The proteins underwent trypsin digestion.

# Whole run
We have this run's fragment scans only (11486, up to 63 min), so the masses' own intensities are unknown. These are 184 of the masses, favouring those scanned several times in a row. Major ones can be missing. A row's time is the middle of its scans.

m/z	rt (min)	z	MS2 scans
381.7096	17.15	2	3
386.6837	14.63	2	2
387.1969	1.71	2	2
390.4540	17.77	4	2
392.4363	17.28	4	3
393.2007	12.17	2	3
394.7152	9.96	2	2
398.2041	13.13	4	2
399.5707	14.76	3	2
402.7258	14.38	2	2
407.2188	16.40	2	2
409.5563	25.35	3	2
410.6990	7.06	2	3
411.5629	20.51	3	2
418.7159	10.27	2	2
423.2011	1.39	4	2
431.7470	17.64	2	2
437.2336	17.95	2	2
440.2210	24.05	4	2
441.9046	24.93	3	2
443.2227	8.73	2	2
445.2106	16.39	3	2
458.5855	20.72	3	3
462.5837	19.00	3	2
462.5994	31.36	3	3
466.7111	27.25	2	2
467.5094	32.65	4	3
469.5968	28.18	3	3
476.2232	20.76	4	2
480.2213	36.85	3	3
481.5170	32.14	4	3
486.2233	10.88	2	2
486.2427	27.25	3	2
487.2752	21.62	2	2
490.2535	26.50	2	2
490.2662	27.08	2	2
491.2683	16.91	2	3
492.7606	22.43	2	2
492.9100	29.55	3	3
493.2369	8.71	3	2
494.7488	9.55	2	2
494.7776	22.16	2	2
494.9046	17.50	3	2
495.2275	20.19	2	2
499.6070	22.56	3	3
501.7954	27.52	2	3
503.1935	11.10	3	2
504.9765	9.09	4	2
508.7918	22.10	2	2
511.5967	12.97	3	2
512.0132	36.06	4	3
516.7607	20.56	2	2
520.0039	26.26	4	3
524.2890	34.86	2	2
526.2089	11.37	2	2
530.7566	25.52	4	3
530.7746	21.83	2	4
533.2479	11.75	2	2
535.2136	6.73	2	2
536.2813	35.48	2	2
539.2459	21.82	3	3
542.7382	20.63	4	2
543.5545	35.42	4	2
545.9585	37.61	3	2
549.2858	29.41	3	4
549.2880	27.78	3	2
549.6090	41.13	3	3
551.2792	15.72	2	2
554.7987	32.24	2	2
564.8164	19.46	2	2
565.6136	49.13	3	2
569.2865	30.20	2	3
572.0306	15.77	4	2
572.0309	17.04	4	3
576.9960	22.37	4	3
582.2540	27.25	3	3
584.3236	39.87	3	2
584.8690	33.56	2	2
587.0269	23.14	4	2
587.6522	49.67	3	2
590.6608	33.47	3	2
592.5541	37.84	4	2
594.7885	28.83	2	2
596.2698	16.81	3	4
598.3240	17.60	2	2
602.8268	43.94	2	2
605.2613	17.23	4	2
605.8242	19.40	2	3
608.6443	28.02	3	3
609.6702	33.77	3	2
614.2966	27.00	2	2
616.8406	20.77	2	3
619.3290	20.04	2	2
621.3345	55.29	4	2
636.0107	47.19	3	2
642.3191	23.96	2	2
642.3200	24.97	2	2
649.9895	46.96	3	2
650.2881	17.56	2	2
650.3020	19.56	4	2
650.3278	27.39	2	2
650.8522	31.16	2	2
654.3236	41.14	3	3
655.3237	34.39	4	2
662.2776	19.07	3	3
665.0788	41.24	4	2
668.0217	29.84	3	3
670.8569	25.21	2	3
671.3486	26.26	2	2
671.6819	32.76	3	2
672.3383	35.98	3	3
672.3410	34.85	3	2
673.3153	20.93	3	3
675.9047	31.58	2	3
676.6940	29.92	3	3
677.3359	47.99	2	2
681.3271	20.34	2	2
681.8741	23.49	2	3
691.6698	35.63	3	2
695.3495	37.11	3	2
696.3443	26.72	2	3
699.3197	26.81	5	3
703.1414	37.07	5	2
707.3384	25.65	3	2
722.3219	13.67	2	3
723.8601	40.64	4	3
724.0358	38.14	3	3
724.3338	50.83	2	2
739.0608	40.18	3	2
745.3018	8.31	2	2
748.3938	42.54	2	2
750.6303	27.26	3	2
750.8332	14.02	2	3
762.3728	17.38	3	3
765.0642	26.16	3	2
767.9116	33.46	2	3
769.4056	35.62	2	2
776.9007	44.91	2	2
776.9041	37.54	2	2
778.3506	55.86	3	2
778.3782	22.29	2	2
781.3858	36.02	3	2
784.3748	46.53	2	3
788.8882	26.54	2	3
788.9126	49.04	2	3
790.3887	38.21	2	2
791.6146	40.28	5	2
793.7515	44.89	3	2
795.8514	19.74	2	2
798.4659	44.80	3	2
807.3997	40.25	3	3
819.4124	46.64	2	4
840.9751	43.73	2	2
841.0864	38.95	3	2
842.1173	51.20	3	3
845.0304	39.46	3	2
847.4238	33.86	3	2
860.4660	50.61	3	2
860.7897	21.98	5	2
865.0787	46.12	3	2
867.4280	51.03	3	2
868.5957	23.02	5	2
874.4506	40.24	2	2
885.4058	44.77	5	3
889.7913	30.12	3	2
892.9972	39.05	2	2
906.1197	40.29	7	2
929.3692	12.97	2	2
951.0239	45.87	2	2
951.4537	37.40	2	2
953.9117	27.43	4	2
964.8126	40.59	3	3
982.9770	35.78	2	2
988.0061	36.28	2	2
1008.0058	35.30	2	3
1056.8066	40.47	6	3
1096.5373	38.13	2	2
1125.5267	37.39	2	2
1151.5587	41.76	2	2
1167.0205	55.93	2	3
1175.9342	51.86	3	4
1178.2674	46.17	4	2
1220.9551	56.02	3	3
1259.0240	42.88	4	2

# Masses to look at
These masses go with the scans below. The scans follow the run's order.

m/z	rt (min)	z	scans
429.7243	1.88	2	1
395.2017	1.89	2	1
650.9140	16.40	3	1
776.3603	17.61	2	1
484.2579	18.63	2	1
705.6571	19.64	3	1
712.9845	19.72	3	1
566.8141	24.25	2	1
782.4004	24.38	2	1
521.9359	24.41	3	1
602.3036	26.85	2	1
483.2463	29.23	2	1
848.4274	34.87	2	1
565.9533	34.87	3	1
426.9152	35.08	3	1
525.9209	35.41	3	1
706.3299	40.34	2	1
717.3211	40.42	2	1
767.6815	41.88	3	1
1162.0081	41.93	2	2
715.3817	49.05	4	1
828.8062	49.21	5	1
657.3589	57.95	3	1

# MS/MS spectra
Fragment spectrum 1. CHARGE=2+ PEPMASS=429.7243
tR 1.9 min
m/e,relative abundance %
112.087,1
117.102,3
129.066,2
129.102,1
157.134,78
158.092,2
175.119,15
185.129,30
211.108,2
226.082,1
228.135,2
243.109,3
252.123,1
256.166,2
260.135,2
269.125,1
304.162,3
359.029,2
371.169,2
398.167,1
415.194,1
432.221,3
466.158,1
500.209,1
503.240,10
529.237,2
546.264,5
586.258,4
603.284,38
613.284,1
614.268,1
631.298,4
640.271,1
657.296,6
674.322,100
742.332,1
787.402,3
Assignments: Imm-R-NH3 at 112.087; internal-AG at 129.066; a2 at 157.134; y1-NH3 at 158.092; y1 at 175.119; b2 at 185.129; internal-NQ at 243.109; b3 at 256.166; y2 at 304.162; internal-AGNQ at 371.169; y3-NH3 at 415.194; y3 at 432.221; y4-NH3 at 529.237; y4 at 546.264; y5-NH3 at 586.258; y5 at 603.284; y6-NH3 at 657.296; y6 at 674.322; y7 at 787.402
Candidate sequences:
1. ALAGNQER	secure, 99%

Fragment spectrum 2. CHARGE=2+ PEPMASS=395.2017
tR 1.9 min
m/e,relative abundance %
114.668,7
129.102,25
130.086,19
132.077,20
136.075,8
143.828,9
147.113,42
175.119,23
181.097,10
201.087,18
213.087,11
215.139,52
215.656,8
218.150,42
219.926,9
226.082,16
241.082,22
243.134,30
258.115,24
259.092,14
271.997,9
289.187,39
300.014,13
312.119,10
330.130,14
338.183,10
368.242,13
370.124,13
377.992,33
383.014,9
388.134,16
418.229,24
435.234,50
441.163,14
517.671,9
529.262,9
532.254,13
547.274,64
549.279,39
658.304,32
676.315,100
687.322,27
Assignments: y1-H2O at 129.102; y1-NH3 at 130.086; y1 at 147.113; internal-EA at 201.087; a2 at 215.139; y2 at 218.150; internal-EE-H2O at 241.082; b2 at 243.134; internal-EE at 259.092; y3 at 289.187; internal-EEA-H2O at 312.119; internal-EEA at 330.130; internal-EEE-H2O at 370.124; internal-EEE at 388.134; y4 at 418.229; y5-H2O at 529.262; y5 at 547.274; y6-H2O at 658.304; y6 at 676.315
Candidate sequences:
1. IEEEAAK	secure, 99%

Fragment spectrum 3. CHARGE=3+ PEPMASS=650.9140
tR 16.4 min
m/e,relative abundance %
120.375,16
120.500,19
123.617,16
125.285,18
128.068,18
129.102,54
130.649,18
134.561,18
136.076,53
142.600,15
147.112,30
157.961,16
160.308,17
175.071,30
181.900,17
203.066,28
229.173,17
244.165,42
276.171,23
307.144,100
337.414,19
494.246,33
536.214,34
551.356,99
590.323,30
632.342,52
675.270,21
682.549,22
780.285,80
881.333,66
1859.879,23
Assignments: y1-H2O at 129.102; Imm-Y at 136.076; y1 at 147.112; a2 at 175.071; b2 at 203.066; y2 at 307.144; y4 at 536.214; y6 at 780.285; y7 at 881.333
Candidate sequences:
1. DSSC(cam)GTGYELTEDNDC(cam)K	probable, 90%

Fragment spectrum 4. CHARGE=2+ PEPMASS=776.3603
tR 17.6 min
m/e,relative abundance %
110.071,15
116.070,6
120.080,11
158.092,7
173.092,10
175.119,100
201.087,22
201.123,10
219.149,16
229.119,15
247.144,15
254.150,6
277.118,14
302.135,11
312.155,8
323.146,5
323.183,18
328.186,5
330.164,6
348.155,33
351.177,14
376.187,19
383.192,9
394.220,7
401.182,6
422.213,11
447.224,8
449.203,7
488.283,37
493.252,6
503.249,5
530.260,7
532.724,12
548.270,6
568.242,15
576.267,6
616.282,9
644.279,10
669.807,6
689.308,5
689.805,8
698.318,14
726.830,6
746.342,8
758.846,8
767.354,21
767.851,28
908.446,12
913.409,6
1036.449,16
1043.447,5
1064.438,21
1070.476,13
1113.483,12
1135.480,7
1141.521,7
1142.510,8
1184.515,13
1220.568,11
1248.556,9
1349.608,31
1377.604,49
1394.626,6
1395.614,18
Assignments: Imm-H at 110.071; y1-NH3 at 158.092; internal-AE-CO at 173.092; y1 at 175.119; internal-AE at 201.087; internal-GGHA at 323.146; a4 at 323.183; b4 at 351.177; a5 at 394.220; b5 at 422.213; y4 at 488.283; b6 at 493.252; b11 2+ at 532.724; b12 2+ at 568.242; a7 at 616.282; b7 at 644.279; y12 2+ at 669.807; b14 2+ at 689.308; y13-NH3 2+ at 689.805; y13 2+ at 698.318; y14 2+ at 726.830; parent-H2O 2+ at 767.354; parent-NH3 2+ at 767.851; y8 at 908.446; a11 at 1036.449; b11 at 1064.438; y10-NH3 at 1113.483; b12 at 1135.480; y11-NH3 at 1184.515; a13 at 1220.568; b13 at 1248.556; a14 at 1349.608; b14 at 1377.604; y13 at 1395.614
Candidate sequences:
1. VGGHAAEYGAEALER with a sodium ion in place of a proton (+21.982 Da) (unlocalised)	probable, 90%

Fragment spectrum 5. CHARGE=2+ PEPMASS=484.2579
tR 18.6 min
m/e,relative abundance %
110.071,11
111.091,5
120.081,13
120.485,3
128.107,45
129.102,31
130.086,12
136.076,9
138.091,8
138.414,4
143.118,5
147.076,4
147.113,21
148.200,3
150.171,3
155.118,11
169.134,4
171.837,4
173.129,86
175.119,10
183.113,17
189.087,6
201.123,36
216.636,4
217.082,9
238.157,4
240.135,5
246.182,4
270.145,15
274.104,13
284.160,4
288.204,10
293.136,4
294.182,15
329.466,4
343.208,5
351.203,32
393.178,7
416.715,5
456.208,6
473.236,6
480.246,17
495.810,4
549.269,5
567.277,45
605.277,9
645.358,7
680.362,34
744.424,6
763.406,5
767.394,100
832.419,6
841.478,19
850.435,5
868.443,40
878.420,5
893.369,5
Assignments: Imm-F at 120.081; y1-H2O at 129.102; y1-NH3 at 130.086; y1 at 147.113; a2 at 173.129; b2-H2O at 183.113; internal-TS at 189.087; b2 at 201.123; internal-SE at 217.082; b3-H2O at 270.145; internal-SEG at 274.104; y2 at 294.182; y3 at 351.203; y4 at 480.246; y5-H2O at 549.269; y5 at 567.277; y6 at 680.362; y7 at 767.394; y8-H2O at 850.435; y8 at 868.443
Candidate sequences:
1. VTSLSEGFK	secure, 99%

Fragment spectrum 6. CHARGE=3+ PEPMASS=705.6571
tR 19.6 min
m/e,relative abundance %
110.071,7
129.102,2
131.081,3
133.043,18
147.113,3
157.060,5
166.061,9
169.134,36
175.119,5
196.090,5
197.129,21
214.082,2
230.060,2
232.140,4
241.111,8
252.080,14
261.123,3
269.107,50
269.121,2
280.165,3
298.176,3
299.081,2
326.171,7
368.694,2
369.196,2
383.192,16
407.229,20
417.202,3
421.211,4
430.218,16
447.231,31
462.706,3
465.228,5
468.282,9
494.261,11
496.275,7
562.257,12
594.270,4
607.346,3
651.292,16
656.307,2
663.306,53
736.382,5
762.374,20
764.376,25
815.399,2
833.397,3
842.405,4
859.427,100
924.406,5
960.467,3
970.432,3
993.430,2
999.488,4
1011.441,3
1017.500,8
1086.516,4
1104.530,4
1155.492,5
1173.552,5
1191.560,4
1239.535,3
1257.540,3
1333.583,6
Assignments: Imm-H at 110.071; Imm-C(cam) at 133.043; internal-PV-CO at 169.134; y1 at 175.119; internal-PV at 197.129; y2 at 232.140; a2 at 241.111; b2 at 269.107; internal-TPV-H2O at 280.165; internal-TPV at 298.176; internal-PVE at 326.171; internal-PVEG at 383.192; y8-H2O 2+ at 421.211; y8 2+ at 430.218; y4 at 447.231; b8 2+ at 462.706; b4 at 465.228; internal-PVEGI at 496.275; y5 at 562.257; b5 at 594.270; b6 at 651.292; internal-PVEGIC(cam) at 656.307; y6 at 663.306; a7 at 736.382; y7 at 762.374; b7 at 764.376; y8-NH3 at 842.405; y8 at 859.427; b8 at 924.406; y9 at 960.467; b9-H2O at 993.430; y10-H2O at 999.488; b9 at 1011.441; y10 at 1017.500; y11-H2O at 1086.516; y11 at 1104.530; b11 at 1155.492; y12-H2O at 1173.552; y12 at 1191.560; y13-H2O at 1333.583
Candidate sequences:
1. MHPVEGIC(cam)SSGTPVTDSQGR	secure, 99%

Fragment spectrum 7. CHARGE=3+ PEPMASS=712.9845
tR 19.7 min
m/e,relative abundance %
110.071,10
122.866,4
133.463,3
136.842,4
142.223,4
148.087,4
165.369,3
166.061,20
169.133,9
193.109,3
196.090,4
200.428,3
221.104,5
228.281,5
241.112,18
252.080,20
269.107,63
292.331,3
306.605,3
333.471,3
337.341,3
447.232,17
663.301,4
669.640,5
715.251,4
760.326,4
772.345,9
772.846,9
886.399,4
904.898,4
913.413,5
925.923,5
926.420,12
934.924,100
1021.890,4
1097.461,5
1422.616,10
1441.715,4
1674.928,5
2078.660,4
Assignments: Imm-H at 110.071; a2 at 241.112; b2 at 269.107; y4 at 447.232; y15 2+ at 772.345; y15 2+ 13C at 772.846; y17 2+ at 886.399; y18-H2O 2+ at 925.923; y18-NH3 2+ at 926.420; y18 2+ at 934.924
Candidate sequences:
1. MHPVEGIC(cam)SSGTPVTDSQGR, carrying a sodium ion in place of a proton (+21.982 Da) at an undetermined site	uncertain, 40%
2. none of these	uncertain, 60%

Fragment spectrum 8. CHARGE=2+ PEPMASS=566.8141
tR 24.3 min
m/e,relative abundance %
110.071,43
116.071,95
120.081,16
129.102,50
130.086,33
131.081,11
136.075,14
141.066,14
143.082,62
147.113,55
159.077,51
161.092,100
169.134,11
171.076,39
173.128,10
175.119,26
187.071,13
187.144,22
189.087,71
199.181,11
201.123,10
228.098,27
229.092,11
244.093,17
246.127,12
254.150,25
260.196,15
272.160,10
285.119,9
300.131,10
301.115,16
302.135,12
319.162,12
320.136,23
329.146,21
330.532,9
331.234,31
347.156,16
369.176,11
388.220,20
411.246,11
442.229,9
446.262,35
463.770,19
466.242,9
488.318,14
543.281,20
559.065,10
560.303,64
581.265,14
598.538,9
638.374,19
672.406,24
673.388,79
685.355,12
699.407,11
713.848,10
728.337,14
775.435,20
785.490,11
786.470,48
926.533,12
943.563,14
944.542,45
Assignments: y1-H2O at 129.102; y1-NH3 at 130.086; internal-TG-CO at 131.081; internal-TG-H2O at 141.066; y1 at 147.113; internal-TG at 159.077; a2 at 161.092; b2-H2O at 171.076; internal-N(deam)A at 187.071; b2 at 189.087; b3-H2O at 228.098; internal-GTL-H2O at 254.150; y2 at 260.196; internal-GTL at 272.160; internal-NN(deam)A at 301.115; a4 at 319.162; b4-H2O at 329.146; y3 at 331.234; b4 at 347.156; b5-H2O at 442.229; y4 at 446.262; y9-H2O 2+ at 463.770; y5-NH3 at 543.281; y5 at 560.303; y6 at 673.388; y7 at 786.470; y9-H2O at 926.533; y9 at 944.542
Candidate sequences:
1. STGTLLNN(deam)AIK	secure, 98%

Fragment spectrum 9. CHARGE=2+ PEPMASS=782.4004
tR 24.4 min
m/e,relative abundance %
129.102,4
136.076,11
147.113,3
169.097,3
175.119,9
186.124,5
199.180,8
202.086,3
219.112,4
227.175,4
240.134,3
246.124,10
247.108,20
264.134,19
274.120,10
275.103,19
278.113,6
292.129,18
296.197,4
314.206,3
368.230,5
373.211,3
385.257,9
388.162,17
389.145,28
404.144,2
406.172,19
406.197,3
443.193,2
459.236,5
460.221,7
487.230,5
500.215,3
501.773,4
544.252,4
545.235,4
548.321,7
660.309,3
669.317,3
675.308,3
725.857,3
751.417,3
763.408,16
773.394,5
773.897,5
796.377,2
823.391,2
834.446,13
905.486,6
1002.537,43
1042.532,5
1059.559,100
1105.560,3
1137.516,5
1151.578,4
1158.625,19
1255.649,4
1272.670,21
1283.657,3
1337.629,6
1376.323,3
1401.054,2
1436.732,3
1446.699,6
Assignments: Imm-Y at 136.076; internal-PA at 169.097; y1 at 175.119; internal-PAA at 240.134; a2 at 264.134; b2-H2O at 274.120; b2-NH3 at 275.103; internal-YN at 278.113; b2 at 292.129; y3-NH3 at 368.230; y3 at 385.257; b3-H2O at 388.162; b3-NH3 at 389.145; b3 at 406.172; b4-H2O at 487.230; y9 2+ at 501.773; b5-H2O at 544.252; b5-NH3 at 545.235; y4 at 548.321; y6 at 763.408; parent-H2O 2+ at 773.394; parent-H2O 2+ 13C at 773.897; y7 at 834.446; y8 at 905.486; y9 at 1002.537; y10-NH3 at 1042.532; y10 at 1059.559; y11 at 1158.625; y12-NH3 at 1255.649; y12 at 1272.670
Candidate sequences:
1. QYNVGPAASQYPLR	secure, 99%

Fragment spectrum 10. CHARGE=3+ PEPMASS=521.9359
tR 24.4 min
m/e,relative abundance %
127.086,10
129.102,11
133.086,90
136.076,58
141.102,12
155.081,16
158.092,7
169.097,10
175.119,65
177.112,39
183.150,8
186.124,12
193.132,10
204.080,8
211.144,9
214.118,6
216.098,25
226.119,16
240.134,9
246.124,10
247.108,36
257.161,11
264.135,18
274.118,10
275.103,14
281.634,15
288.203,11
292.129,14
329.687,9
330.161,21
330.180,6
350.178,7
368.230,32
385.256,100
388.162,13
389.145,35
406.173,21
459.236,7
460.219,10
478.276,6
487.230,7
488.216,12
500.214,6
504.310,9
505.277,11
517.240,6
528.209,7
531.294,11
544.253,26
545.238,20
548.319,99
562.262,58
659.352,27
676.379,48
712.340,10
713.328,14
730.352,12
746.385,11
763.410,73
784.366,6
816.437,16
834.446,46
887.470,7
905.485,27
The same neutral mass as scan 9, in a different charge state and at about the same time. Recurring here: scan 9's b2, b3, y1, y3, y4, y6, y7 and y8.
Assignments: internal-GP-CO at 127.086; Imm-Y at 136.076; internal-PA-CO at 141.102; internal-GP at 155.081; y1-NH3 at 158.092; internal-PA at 169.097; y1 at 175.119; internal-PL-CO at 183.150; internal-NV-CO at 186.124; y3 2+ at 193.132; internal-PL at 211.144; internal-NV at 214.118; internal-SQ at 216.098; internal-GPA at 226.119; internal-PAA at 240.134; a2 at 264.135; b2-H2O at 274.118; b2-NH3 at 275.103; y2 at 288.203; b2 at 292.129; y5-NH3 2+ at 330.180; y3-NH3 at 368.230; y3 at 385.256; b3-H2O at 388.162; b3-NH3 at 389.145; b3 at 406.173; b4-H2O at 487.230; b4-NH3 at 488.216; y4-NH3 at 531.294; b5-H2O at 544.253; b5-NH3 at 545.238; y4 at 548.319; b5 at 562.262; y5-NH3 at 659.352; y5 at 676.379; b7-H2O at 712.340; b7-NH3 at 713.328; b7 at 730.352; y6-NH3 at 746.385; y6 at 763.410; b8-NH3 at 784.366; y7-H2O at 816.437; y7 at 834.446; y8-H2O at 887.470; y8 at 905.485
Candidate sequences:
1. QYNVGPAASQYPLR	secure, 99%

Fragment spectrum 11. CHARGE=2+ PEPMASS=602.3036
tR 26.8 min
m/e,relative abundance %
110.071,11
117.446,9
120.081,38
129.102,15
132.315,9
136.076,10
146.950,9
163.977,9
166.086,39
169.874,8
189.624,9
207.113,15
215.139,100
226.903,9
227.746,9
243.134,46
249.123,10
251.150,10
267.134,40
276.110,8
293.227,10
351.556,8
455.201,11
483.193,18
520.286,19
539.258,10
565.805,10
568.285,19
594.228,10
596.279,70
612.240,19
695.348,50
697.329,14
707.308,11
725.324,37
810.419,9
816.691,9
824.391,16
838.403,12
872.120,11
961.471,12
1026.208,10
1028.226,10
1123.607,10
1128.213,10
Assignments: Imm-H at 110.071; Imm-F at 120.081; y1 at 166.086; a2 at 215.139; b2 at 243.134; y2-H2O at 249.123; internal-HL at 251.150; y2 at 267.134; a7 at 697.329; b7-H2O at 707.308; b7 at 725.324; b8 at 838.403; y9 at 961.471
Candidate sequences:
1. IEGSSNHLVTF	secure, 99%

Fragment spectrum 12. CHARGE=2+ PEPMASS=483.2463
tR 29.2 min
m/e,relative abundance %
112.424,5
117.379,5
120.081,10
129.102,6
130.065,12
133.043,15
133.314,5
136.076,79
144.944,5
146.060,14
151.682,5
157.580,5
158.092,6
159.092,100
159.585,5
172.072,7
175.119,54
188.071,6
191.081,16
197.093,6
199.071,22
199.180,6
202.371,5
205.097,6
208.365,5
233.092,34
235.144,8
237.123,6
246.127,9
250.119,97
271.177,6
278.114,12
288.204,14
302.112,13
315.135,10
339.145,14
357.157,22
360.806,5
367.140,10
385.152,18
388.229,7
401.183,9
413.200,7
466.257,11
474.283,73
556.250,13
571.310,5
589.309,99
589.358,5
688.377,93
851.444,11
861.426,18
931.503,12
Assignments: Imm-Y at 136.076; y1-NH3 at 158.092; Imm-W at 159.092; y1 at 175.119; a2 at 250.119; y2-NH3 at 271.177; b2 at 278.114; y2 at 288.204; internal-DW at 302.112; internal-VDW at 401.183; y3 at 474.283; y4 at 589.309; y5 at 688.377; y6 at 851.444
Candidate sequences:
1. NYVDWIR	secure, 99%

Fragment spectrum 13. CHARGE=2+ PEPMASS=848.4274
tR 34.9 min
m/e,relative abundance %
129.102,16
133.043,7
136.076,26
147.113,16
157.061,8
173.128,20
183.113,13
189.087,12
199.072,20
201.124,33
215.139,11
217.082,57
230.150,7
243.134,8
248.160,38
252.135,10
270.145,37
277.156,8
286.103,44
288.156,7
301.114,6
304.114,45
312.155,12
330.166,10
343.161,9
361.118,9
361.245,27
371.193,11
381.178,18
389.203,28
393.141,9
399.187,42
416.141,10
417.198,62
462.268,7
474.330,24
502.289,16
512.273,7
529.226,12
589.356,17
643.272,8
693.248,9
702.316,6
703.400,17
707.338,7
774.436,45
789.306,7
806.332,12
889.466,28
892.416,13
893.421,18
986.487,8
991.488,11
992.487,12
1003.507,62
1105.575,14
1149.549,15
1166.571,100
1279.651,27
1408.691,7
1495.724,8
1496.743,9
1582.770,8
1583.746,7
Assignments: y1-H2O at 129.102; Imm-Y at 136.076; y1 at 147.113; a2 at 173.128; b2-H2O at 183.113; internal-SE-CO at 189.087; internal-SE-H2O at 199.072; b2 at 201.124; internal-LT at 215.139; internal-SE at 217.082; y2-H2O at 230.150; internal-EI at 243.134; y2 at 248.160; b3-H2O at 270.145; internal-IY at 277.156; internal-SSE-H2O at 286.103; b3 at 288.156; internal-NDA at 301.114; internal-SSE at 304.114; internal-SEI-H2O at 312.155; internal-SEI at 330.166; internal-NDL at 343.161; y3 at 361.245; a4 at 389.203; internal-YND at 393.141; b4-H2O at 399.187; internal-DAND at 416.141; b4 at 417.198; y4 at 474.330; b5-H2O at 512.273; y5 at 589.356; y6 at 703.400; y7 at 774.436; y8 at 889.466; y9-NH3 at 986.487; y9 at 1003.507; y10-NH3 at 1149.549; y10 at 1166.571; y11 at 1279.651; y12 at 1408.691; y13 at 1495.724; y14 at 1582.770
Candidate sequences:
1. ISSEIYNDANDLLTK	secure, 99%
Probable co-eluting peptide: LDC(cam)AELVWEDSVTR/2 at m/z 846.90, with y4 at 462.268; b6 at 702.316; y7 at 892.416; y8 at 991.488

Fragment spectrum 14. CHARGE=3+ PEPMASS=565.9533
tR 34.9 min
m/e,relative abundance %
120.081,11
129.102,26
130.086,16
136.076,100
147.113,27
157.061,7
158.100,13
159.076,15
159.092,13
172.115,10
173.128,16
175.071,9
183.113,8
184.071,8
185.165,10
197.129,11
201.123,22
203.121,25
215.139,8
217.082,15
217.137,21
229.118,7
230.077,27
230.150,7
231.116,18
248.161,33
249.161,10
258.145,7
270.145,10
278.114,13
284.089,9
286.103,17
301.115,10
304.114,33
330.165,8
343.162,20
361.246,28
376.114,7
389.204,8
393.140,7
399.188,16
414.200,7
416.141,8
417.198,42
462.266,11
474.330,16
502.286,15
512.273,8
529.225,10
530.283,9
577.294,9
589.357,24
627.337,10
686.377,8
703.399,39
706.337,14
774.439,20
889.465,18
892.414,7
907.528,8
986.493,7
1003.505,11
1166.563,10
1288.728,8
Same neutral mass as scan 13, at another charge and at about the same time. Recurring here: scan 13's y3, y4, y5, y6, y7, y8, y9 and y10.
Assignments: y1-H2O at 129.102; y1-NH3 at 130.086; Imm-Y at 136.076; y1 at 147.113; internal-SS-H2O at 157.061; a2 at 173.128; internal-SS at 175.071; b2-H2O at 183.113; internal-LT-H2O at 197.129; b2 at 201.123; internal-LT at 215.139; internal-SE at 217.082; internal-DL at 229.118; internal-ND at 230.077; y2-H2O at 230.150; y2 at 248.161; b3-H2O at 270.145; internal-YN at 278.114; internal-SSE-H2O at 286.103; internal-NDA at 301.115; internal-SSE at 304.114; internal-SEI at 330.165; internal-NDL at 343.162; y3 at 361.246; a4 at 389.204; internal-YND at 393.140; b4-H2O at 399.188; internal-ANDL at 414.200; internal-DAND at 416.141; b4 at 417.198; y4 at 474.330; a5 at 502.286; b5-H2O at 512.273; b5 at 530.283; y5 at 589.357; y6-NH3 at 686.377; y6 at 703.399; y7 at 774.439; y8 at 889.465; y9-NH3 at 986.493; y9 at 1003.505; y10 at 1166.563
Candidate sequences:
1. ISSEIYNDANDLLTK	secure, 99%

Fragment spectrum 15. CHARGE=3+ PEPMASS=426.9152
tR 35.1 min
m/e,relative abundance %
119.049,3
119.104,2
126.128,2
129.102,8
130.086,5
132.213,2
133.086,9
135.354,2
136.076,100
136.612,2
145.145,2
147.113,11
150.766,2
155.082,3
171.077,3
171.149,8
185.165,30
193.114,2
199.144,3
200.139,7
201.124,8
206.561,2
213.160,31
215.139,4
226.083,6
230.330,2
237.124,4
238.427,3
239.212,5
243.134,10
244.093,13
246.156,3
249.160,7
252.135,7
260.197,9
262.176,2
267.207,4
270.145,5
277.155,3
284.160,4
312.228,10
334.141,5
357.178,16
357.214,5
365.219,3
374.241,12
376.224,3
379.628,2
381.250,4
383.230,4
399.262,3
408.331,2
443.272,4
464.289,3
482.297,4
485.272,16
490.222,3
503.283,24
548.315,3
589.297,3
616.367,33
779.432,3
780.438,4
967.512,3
Assignments: y1-H2O at 129.102; y1-NH3 at 130.086; Imm-Y at 136.076; y1 at 147.113; internal-VV-CO at 171.149; a2 at 185.165; internal-VV at 199.144; b2 at 213.160; internal-LE-CO at 215.139; internal-EN-H2O at 226.083; internal-LE at 243.134; internal-EN at 244.093; internal-YL-CO at 249.160; y2 at 260.197; internal-YL at 277.155; b3 at 312.228; internal-LEN at 357.178; y3-NH3 at 357.214; y3 at 374.241; b4-H2O at 381.250; b4 at 399.262; b5-H2O at 482.297; y4-H2O at 485.272; y4 at 503.283; y5 at 616.367; y6 at 779.432; y8 at 967.512
Candidate sequences:
1. IVVSTYLENLK	secure, 99%

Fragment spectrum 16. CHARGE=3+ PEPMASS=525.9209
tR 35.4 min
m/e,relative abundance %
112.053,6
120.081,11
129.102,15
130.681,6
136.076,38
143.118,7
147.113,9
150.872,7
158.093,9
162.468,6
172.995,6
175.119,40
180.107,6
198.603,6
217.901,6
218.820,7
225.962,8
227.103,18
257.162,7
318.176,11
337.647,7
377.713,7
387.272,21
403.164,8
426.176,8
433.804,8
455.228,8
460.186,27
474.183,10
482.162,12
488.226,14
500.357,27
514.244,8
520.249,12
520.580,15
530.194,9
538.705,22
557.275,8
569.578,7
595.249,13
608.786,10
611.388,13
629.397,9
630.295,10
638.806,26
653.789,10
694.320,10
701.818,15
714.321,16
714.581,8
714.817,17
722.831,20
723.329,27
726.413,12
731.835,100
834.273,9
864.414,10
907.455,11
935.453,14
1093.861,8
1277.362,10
Assignments: Imm-F at 120.081; Imm-Y at 136.076; a2 at 143.118; y1-NH3 at 158.093; y1 at 175.119; y2-NH3 at 257.162; y3 at 387.272; y7 2+ at 455.228; y12 3+ at 488.226; y4 at 500.357; y9 2+ at 557.275; y10-NH3 2+ at 630.295; y10 2+ at 638.806; y11-H2O 2+ at 694.320; y12-H2O 2+ at 722.831; y12-NH3 2+ at 723.329; y12 2+ at 731.835
Candidate sequences:
1. LGEYGFQNELIVR plus a calcium ion in place of two protons (+37.947 Da), site not determined	probable, 90%

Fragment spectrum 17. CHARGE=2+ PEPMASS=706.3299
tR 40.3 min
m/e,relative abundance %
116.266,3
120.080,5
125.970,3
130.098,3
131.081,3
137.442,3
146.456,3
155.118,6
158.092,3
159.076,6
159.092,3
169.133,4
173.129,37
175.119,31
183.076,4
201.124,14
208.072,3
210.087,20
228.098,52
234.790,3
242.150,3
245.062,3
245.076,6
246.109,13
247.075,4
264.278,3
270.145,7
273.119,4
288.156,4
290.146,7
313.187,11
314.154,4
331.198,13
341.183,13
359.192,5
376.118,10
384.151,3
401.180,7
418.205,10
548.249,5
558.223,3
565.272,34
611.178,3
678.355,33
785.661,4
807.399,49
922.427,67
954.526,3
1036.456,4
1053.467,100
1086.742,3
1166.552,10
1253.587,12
Assignments: Imm-F at 120.080; a2 at 131.081; y1-NH3 at 158.092; b2 at 159.076; internal-SI-CO at 173.129; y1 at 175.119; internal-SI at 201.124; b3-H2O at 228.098; internal-DE at 245.076; b3 at 246.109; internal-MD at 247.075; internal-SSI-H2O at 270.145; y2-NH3 at 273.119; internal-SSI at 288.156; y2 at 290.146; a4 at 331.198; b4-H2O at 341.183; b4 at 359.192; internal-MDE at 376.118; y3-NH3 at 401.180; y3 at 418.205; y4-NH3 at 548.249; y4 at 565.272; y5 at 678.355; y6 at 807.399; y7 at 922.427; y8 at 1053.467; y9 at 1166.552; y10 at 1253.587
Candidate sequences:
1. ASSIMDELFQDR	secure, 99%

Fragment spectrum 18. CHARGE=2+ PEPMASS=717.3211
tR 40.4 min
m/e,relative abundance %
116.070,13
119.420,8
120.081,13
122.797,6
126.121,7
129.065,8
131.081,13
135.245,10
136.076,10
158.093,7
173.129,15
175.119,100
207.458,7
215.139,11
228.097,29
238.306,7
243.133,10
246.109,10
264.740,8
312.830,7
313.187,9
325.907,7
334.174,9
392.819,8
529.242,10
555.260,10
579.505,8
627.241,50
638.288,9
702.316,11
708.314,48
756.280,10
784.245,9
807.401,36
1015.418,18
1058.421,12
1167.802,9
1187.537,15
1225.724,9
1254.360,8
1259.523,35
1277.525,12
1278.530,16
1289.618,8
Assignments: Imm-F at 120.081; a2 at 131.081; y1-NH3 at 158.093; y1 at 175.119; internal-EL-CO at 215.139; b3-H2O at 228.097; internal-EL at 243.133; b3 at 246.109; b6 at 627.241; y10 2+ at 638.288; parent-H2O 2+ at 708.314; b7 at 756.280; y6 at 807.401; y8-NH3 at 1058.421; b11 at 1259.523
Candidate sequences:
1. ASSIMDELFQDR and a sodium ion in place of a proton (+21.982 Da), position not fixed by the fragments	outside chance, 30%
2. none of these	favoured, 70%

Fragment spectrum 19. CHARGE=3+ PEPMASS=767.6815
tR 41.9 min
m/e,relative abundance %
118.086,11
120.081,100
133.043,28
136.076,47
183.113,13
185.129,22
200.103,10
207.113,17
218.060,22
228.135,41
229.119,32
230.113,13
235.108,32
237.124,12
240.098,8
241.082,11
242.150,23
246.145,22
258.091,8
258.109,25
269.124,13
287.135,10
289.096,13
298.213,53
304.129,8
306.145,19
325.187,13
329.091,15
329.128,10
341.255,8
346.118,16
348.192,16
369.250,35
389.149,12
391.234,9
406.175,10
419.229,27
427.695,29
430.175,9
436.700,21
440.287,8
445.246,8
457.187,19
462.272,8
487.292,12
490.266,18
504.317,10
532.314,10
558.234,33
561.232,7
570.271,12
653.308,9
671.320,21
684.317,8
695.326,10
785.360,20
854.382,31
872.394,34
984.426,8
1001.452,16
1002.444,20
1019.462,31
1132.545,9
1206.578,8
Assignments: y1 at 118.086; Imm-F at 120.081; Imm-C(cam) at 133.043; Imm-Y at 136.076; y2-H2O at 228.135; y2-NH3 at 229.119; y2 at 246.145; internal-GTQ-H2O at 269.124; internal-GTQ at 287.135; internal-PC(cam)A at 329.128; internal-QGC(cam) at 346.118; internal-SFL at 348.192; y3-NH3 at 389.149; y3 at 406.175; b4 at 430.175; internal-PC(cam)AQ at 457.187; b5 at 558.234; internal-PC(cam)AQL at 570.271; b6-H2O at 653.308; b6 at 671.320; internal-PC(cam)AQLN at 684.317; b7 at 785.360; b8-H2O at 854.382; b8 at 872.394; b9-H2O at 1001.452; b9-NH3 at 1002.444; b9 at 1019.462; b10 at 1132.545
Candidate sequences:
1. TPC(cam)AQLNSFLQEYGTQGC(cam)QV	secure, 99%

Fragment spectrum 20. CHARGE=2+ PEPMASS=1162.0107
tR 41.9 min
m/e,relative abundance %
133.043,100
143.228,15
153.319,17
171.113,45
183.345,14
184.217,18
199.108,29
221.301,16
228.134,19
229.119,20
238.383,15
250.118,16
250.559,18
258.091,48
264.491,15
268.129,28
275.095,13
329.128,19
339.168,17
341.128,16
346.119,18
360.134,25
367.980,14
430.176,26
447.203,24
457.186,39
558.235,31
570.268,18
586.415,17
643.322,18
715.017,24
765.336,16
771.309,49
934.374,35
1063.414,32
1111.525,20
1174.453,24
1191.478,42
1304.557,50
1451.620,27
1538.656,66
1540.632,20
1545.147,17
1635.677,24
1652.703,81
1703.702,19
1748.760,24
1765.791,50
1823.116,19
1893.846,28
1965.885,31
Assignments: nothing assigned
Candidate sequences: none found

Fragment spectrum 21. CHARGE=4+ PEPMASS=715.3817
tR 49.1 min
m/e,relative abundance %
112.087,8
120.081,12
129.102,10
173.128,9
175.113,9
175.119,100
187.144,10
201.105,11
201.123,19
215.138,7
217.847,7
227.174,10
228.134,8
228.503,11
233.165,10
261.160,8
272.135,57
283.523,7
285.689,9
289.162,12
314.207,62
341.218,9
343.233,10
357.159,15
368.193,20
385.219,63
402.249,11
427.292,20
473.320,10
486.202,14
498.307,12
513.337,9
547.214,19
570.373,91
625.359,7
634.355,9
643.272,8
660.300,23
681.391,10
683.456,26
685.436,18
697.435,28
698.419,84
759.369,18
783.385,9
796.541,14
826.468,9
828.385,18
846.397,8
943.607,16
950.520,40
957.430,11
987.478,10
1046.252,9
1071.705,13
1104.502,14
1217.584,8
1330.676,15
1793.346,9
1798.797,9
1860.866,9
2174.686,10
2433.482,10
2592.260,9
Assignments: Imm-R-NH3 at 112.087; Imm-F at 120.081; y1 at 175.119; y5 2+ at 285.689; internal-PMQ at 357.159; y4 at 473.320; internal-PMQE at 486.202; b5 at 547.214; y5 at 570.373; b6-NH3 at 643.272; b6 at 660.300; y6 at 683.456; b7 at 759.369; y7 at 796.541; b8-H2O at 828.385; b8 at 846.397; y8 at 943.607; y16 2+ at 950.520; y9 at 1071.705
Candidate sequences:
1. NPN(deam)GYLVSIPMQELDDKFIIPGLKR	probable, 85%
2. N(deam)PNGYLVSIPMQELDDKFIIPGLKR	outside chance, 15%
Positional isomers that this scan does not fully resolve.

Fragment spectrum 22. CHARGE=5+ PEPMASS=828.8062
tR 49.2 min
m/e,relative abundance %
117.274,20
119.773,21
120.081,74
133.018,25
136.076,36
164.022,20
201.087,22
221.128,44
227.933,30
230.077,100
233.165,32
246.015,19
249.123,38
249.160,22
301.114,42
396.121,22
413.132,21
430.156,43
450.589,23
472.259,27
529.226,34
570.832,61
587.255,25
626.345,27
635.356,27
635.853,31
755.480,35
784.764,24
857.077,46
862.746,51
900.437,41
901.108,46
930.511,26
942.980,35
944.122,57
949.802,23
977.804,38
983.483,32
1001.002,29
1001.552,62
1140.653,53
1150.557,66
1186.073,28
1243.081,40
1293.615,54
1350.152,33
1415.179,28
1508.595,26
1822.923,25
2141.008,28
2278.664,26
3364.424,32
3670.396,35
Assignments: Imm-F at 120.081; Imm-Y at 136.076; internal-AE at 201.087; internal-TF-CO at 221.128; b2 at 230.077; internal-TF at 249.123; b3 at 301.114; b4-NH3 at 413.132; b4 at 430.156; b5 at 529.226; y9 2+ at 570.832; y10-H2O 2+ at 626.345; y10 2+ at 635.356; y10 2+ 13C at 635.853; y6 at 755.480; y22 3+ at 862.746; y23 3+ at 900.437; y15 2+ at 942.980; y9 at 1140.653; y19 2+ at 1150.557; y20 2+ at 1186.073; y21 2+ at 1243.081; y22 2+ at 1293.615; y23 2+ at 1350.152; y24-NH3 2+ at 1415.179; b17-H2O at 1822.923; b20 at 2141.008
Candidate sequences:
1. DNAEVFYLAGLTFLTNANADDTRENDEPC(cam)KEILRPK	probable, 90%

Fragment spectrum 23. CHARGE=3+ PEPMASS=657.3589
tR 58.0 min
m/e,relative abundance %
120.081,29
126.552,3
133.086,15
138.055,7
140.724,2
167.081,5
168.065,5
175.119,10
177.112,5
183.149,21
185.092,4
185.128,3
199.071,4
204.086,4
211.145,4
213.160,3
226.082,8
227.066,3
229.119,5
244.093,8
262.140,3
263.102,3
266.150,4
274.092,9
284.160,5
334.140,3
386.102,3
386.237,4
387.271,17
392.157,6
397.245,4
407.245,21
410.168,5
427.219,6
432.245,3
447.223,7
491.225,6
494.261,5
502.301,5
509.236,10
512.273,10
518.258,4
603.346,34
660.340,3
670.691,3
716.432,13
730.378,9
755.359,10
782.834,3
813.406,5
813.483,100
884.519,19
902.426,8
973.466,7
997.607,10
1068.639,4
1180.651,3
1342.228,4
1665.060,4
Assignments: Imm-F at 120.081; internal-PS-H2O at 167.081; y1 at 175.119; internal-PI-CO at 183.149; internal-PS at 185.092; internal-AL at 185.128; internal-PI at 211.145; internal-VI at 213.160; b2-H2O at 226.082; b2-NH3 at 227.066; internal-ID at 229.119; b2 at 244.093; internal-DF at 263.102; internal-PSV-H2O at 266.150; internal-PSV at 284.160; internal-DFA at 334.140; y3 at 387.271; internal-PSVI at 397.245; y7 2+ at 407.245; b4-H2O at 410.168; internal-PITD at 427.219; internal-IDFA at 447.223; y4 at 502.301; b5-H2O at 509.236; internal-PSVID at 512.273; y5 at 603.346; y6 at 716.432; b7 at 755.359; y7 at 813.483; y8 at 884.519; b8 at 902.426; b9 at 973.466; y9 at 997.607; y10 at 1068.639
Candidate sequences:
1. ENPSVIDFALAPITDLVR	secure, 99%

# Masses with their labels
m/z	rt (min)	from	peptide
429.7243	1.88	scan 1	ALAGNQER
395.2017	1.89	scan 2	IEEEAAK
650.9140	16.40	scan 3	DSSC(cam)GTGYELTEDNDC(cam)K
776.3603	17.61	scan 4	VGGHAAEYGAEALER with a sodium ion in place of a proton (+21.982 Da) (unlocalised)
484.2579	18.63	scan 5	VTSLSEGFK
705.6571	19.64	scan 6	MHPVEGIC(cam)SSGTPVTDSQGR
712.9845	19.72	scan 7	MHPVEGIC(cam)SSGTPVTDSQGR plus a sodium ion in place of a proton (+21.982 Da), site not determined (only a guess)
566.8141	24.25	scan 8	STGTLLNN(deam)AIK
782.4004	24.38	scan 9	QYNVGPAASQYPLR
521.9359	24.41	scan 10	QYNVGPAASQYPLR
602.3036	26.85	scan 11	IEGSSNHLVTF
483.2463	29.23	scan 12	NYVDWIR
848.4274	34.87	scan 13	ISSEIYNDANDLLTK
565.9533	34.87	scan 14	ISSEIYNDANDLLTK
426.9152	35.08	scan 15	IVVSTYLENLK
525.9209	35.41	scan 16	LGEYGFQNELIVR with a calcium ion in place of two protons (+37.947 Da); the site is not settled
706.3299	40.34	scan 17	ASSIMDELFQDR
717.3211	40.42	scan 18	ASSIMDELFQDR with a sodium ion in place of a proton (+21.982 Da); the site is not settled (only a guess)
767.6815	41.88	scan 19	TPC(cam)AQLNSFLQEYGTQGC(cam)QV
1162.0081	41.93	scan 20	unassigned
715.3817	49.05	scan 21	NPN(deam)GYLVSIPMQELDDKFIIPGLKR (site uncertain)
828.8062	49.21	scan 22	DNAEVFYLAGLTFLTNANADDTRENDEPC(cam)KEILRPK
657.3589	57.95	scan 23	ENPSVIDFALAPITDLVR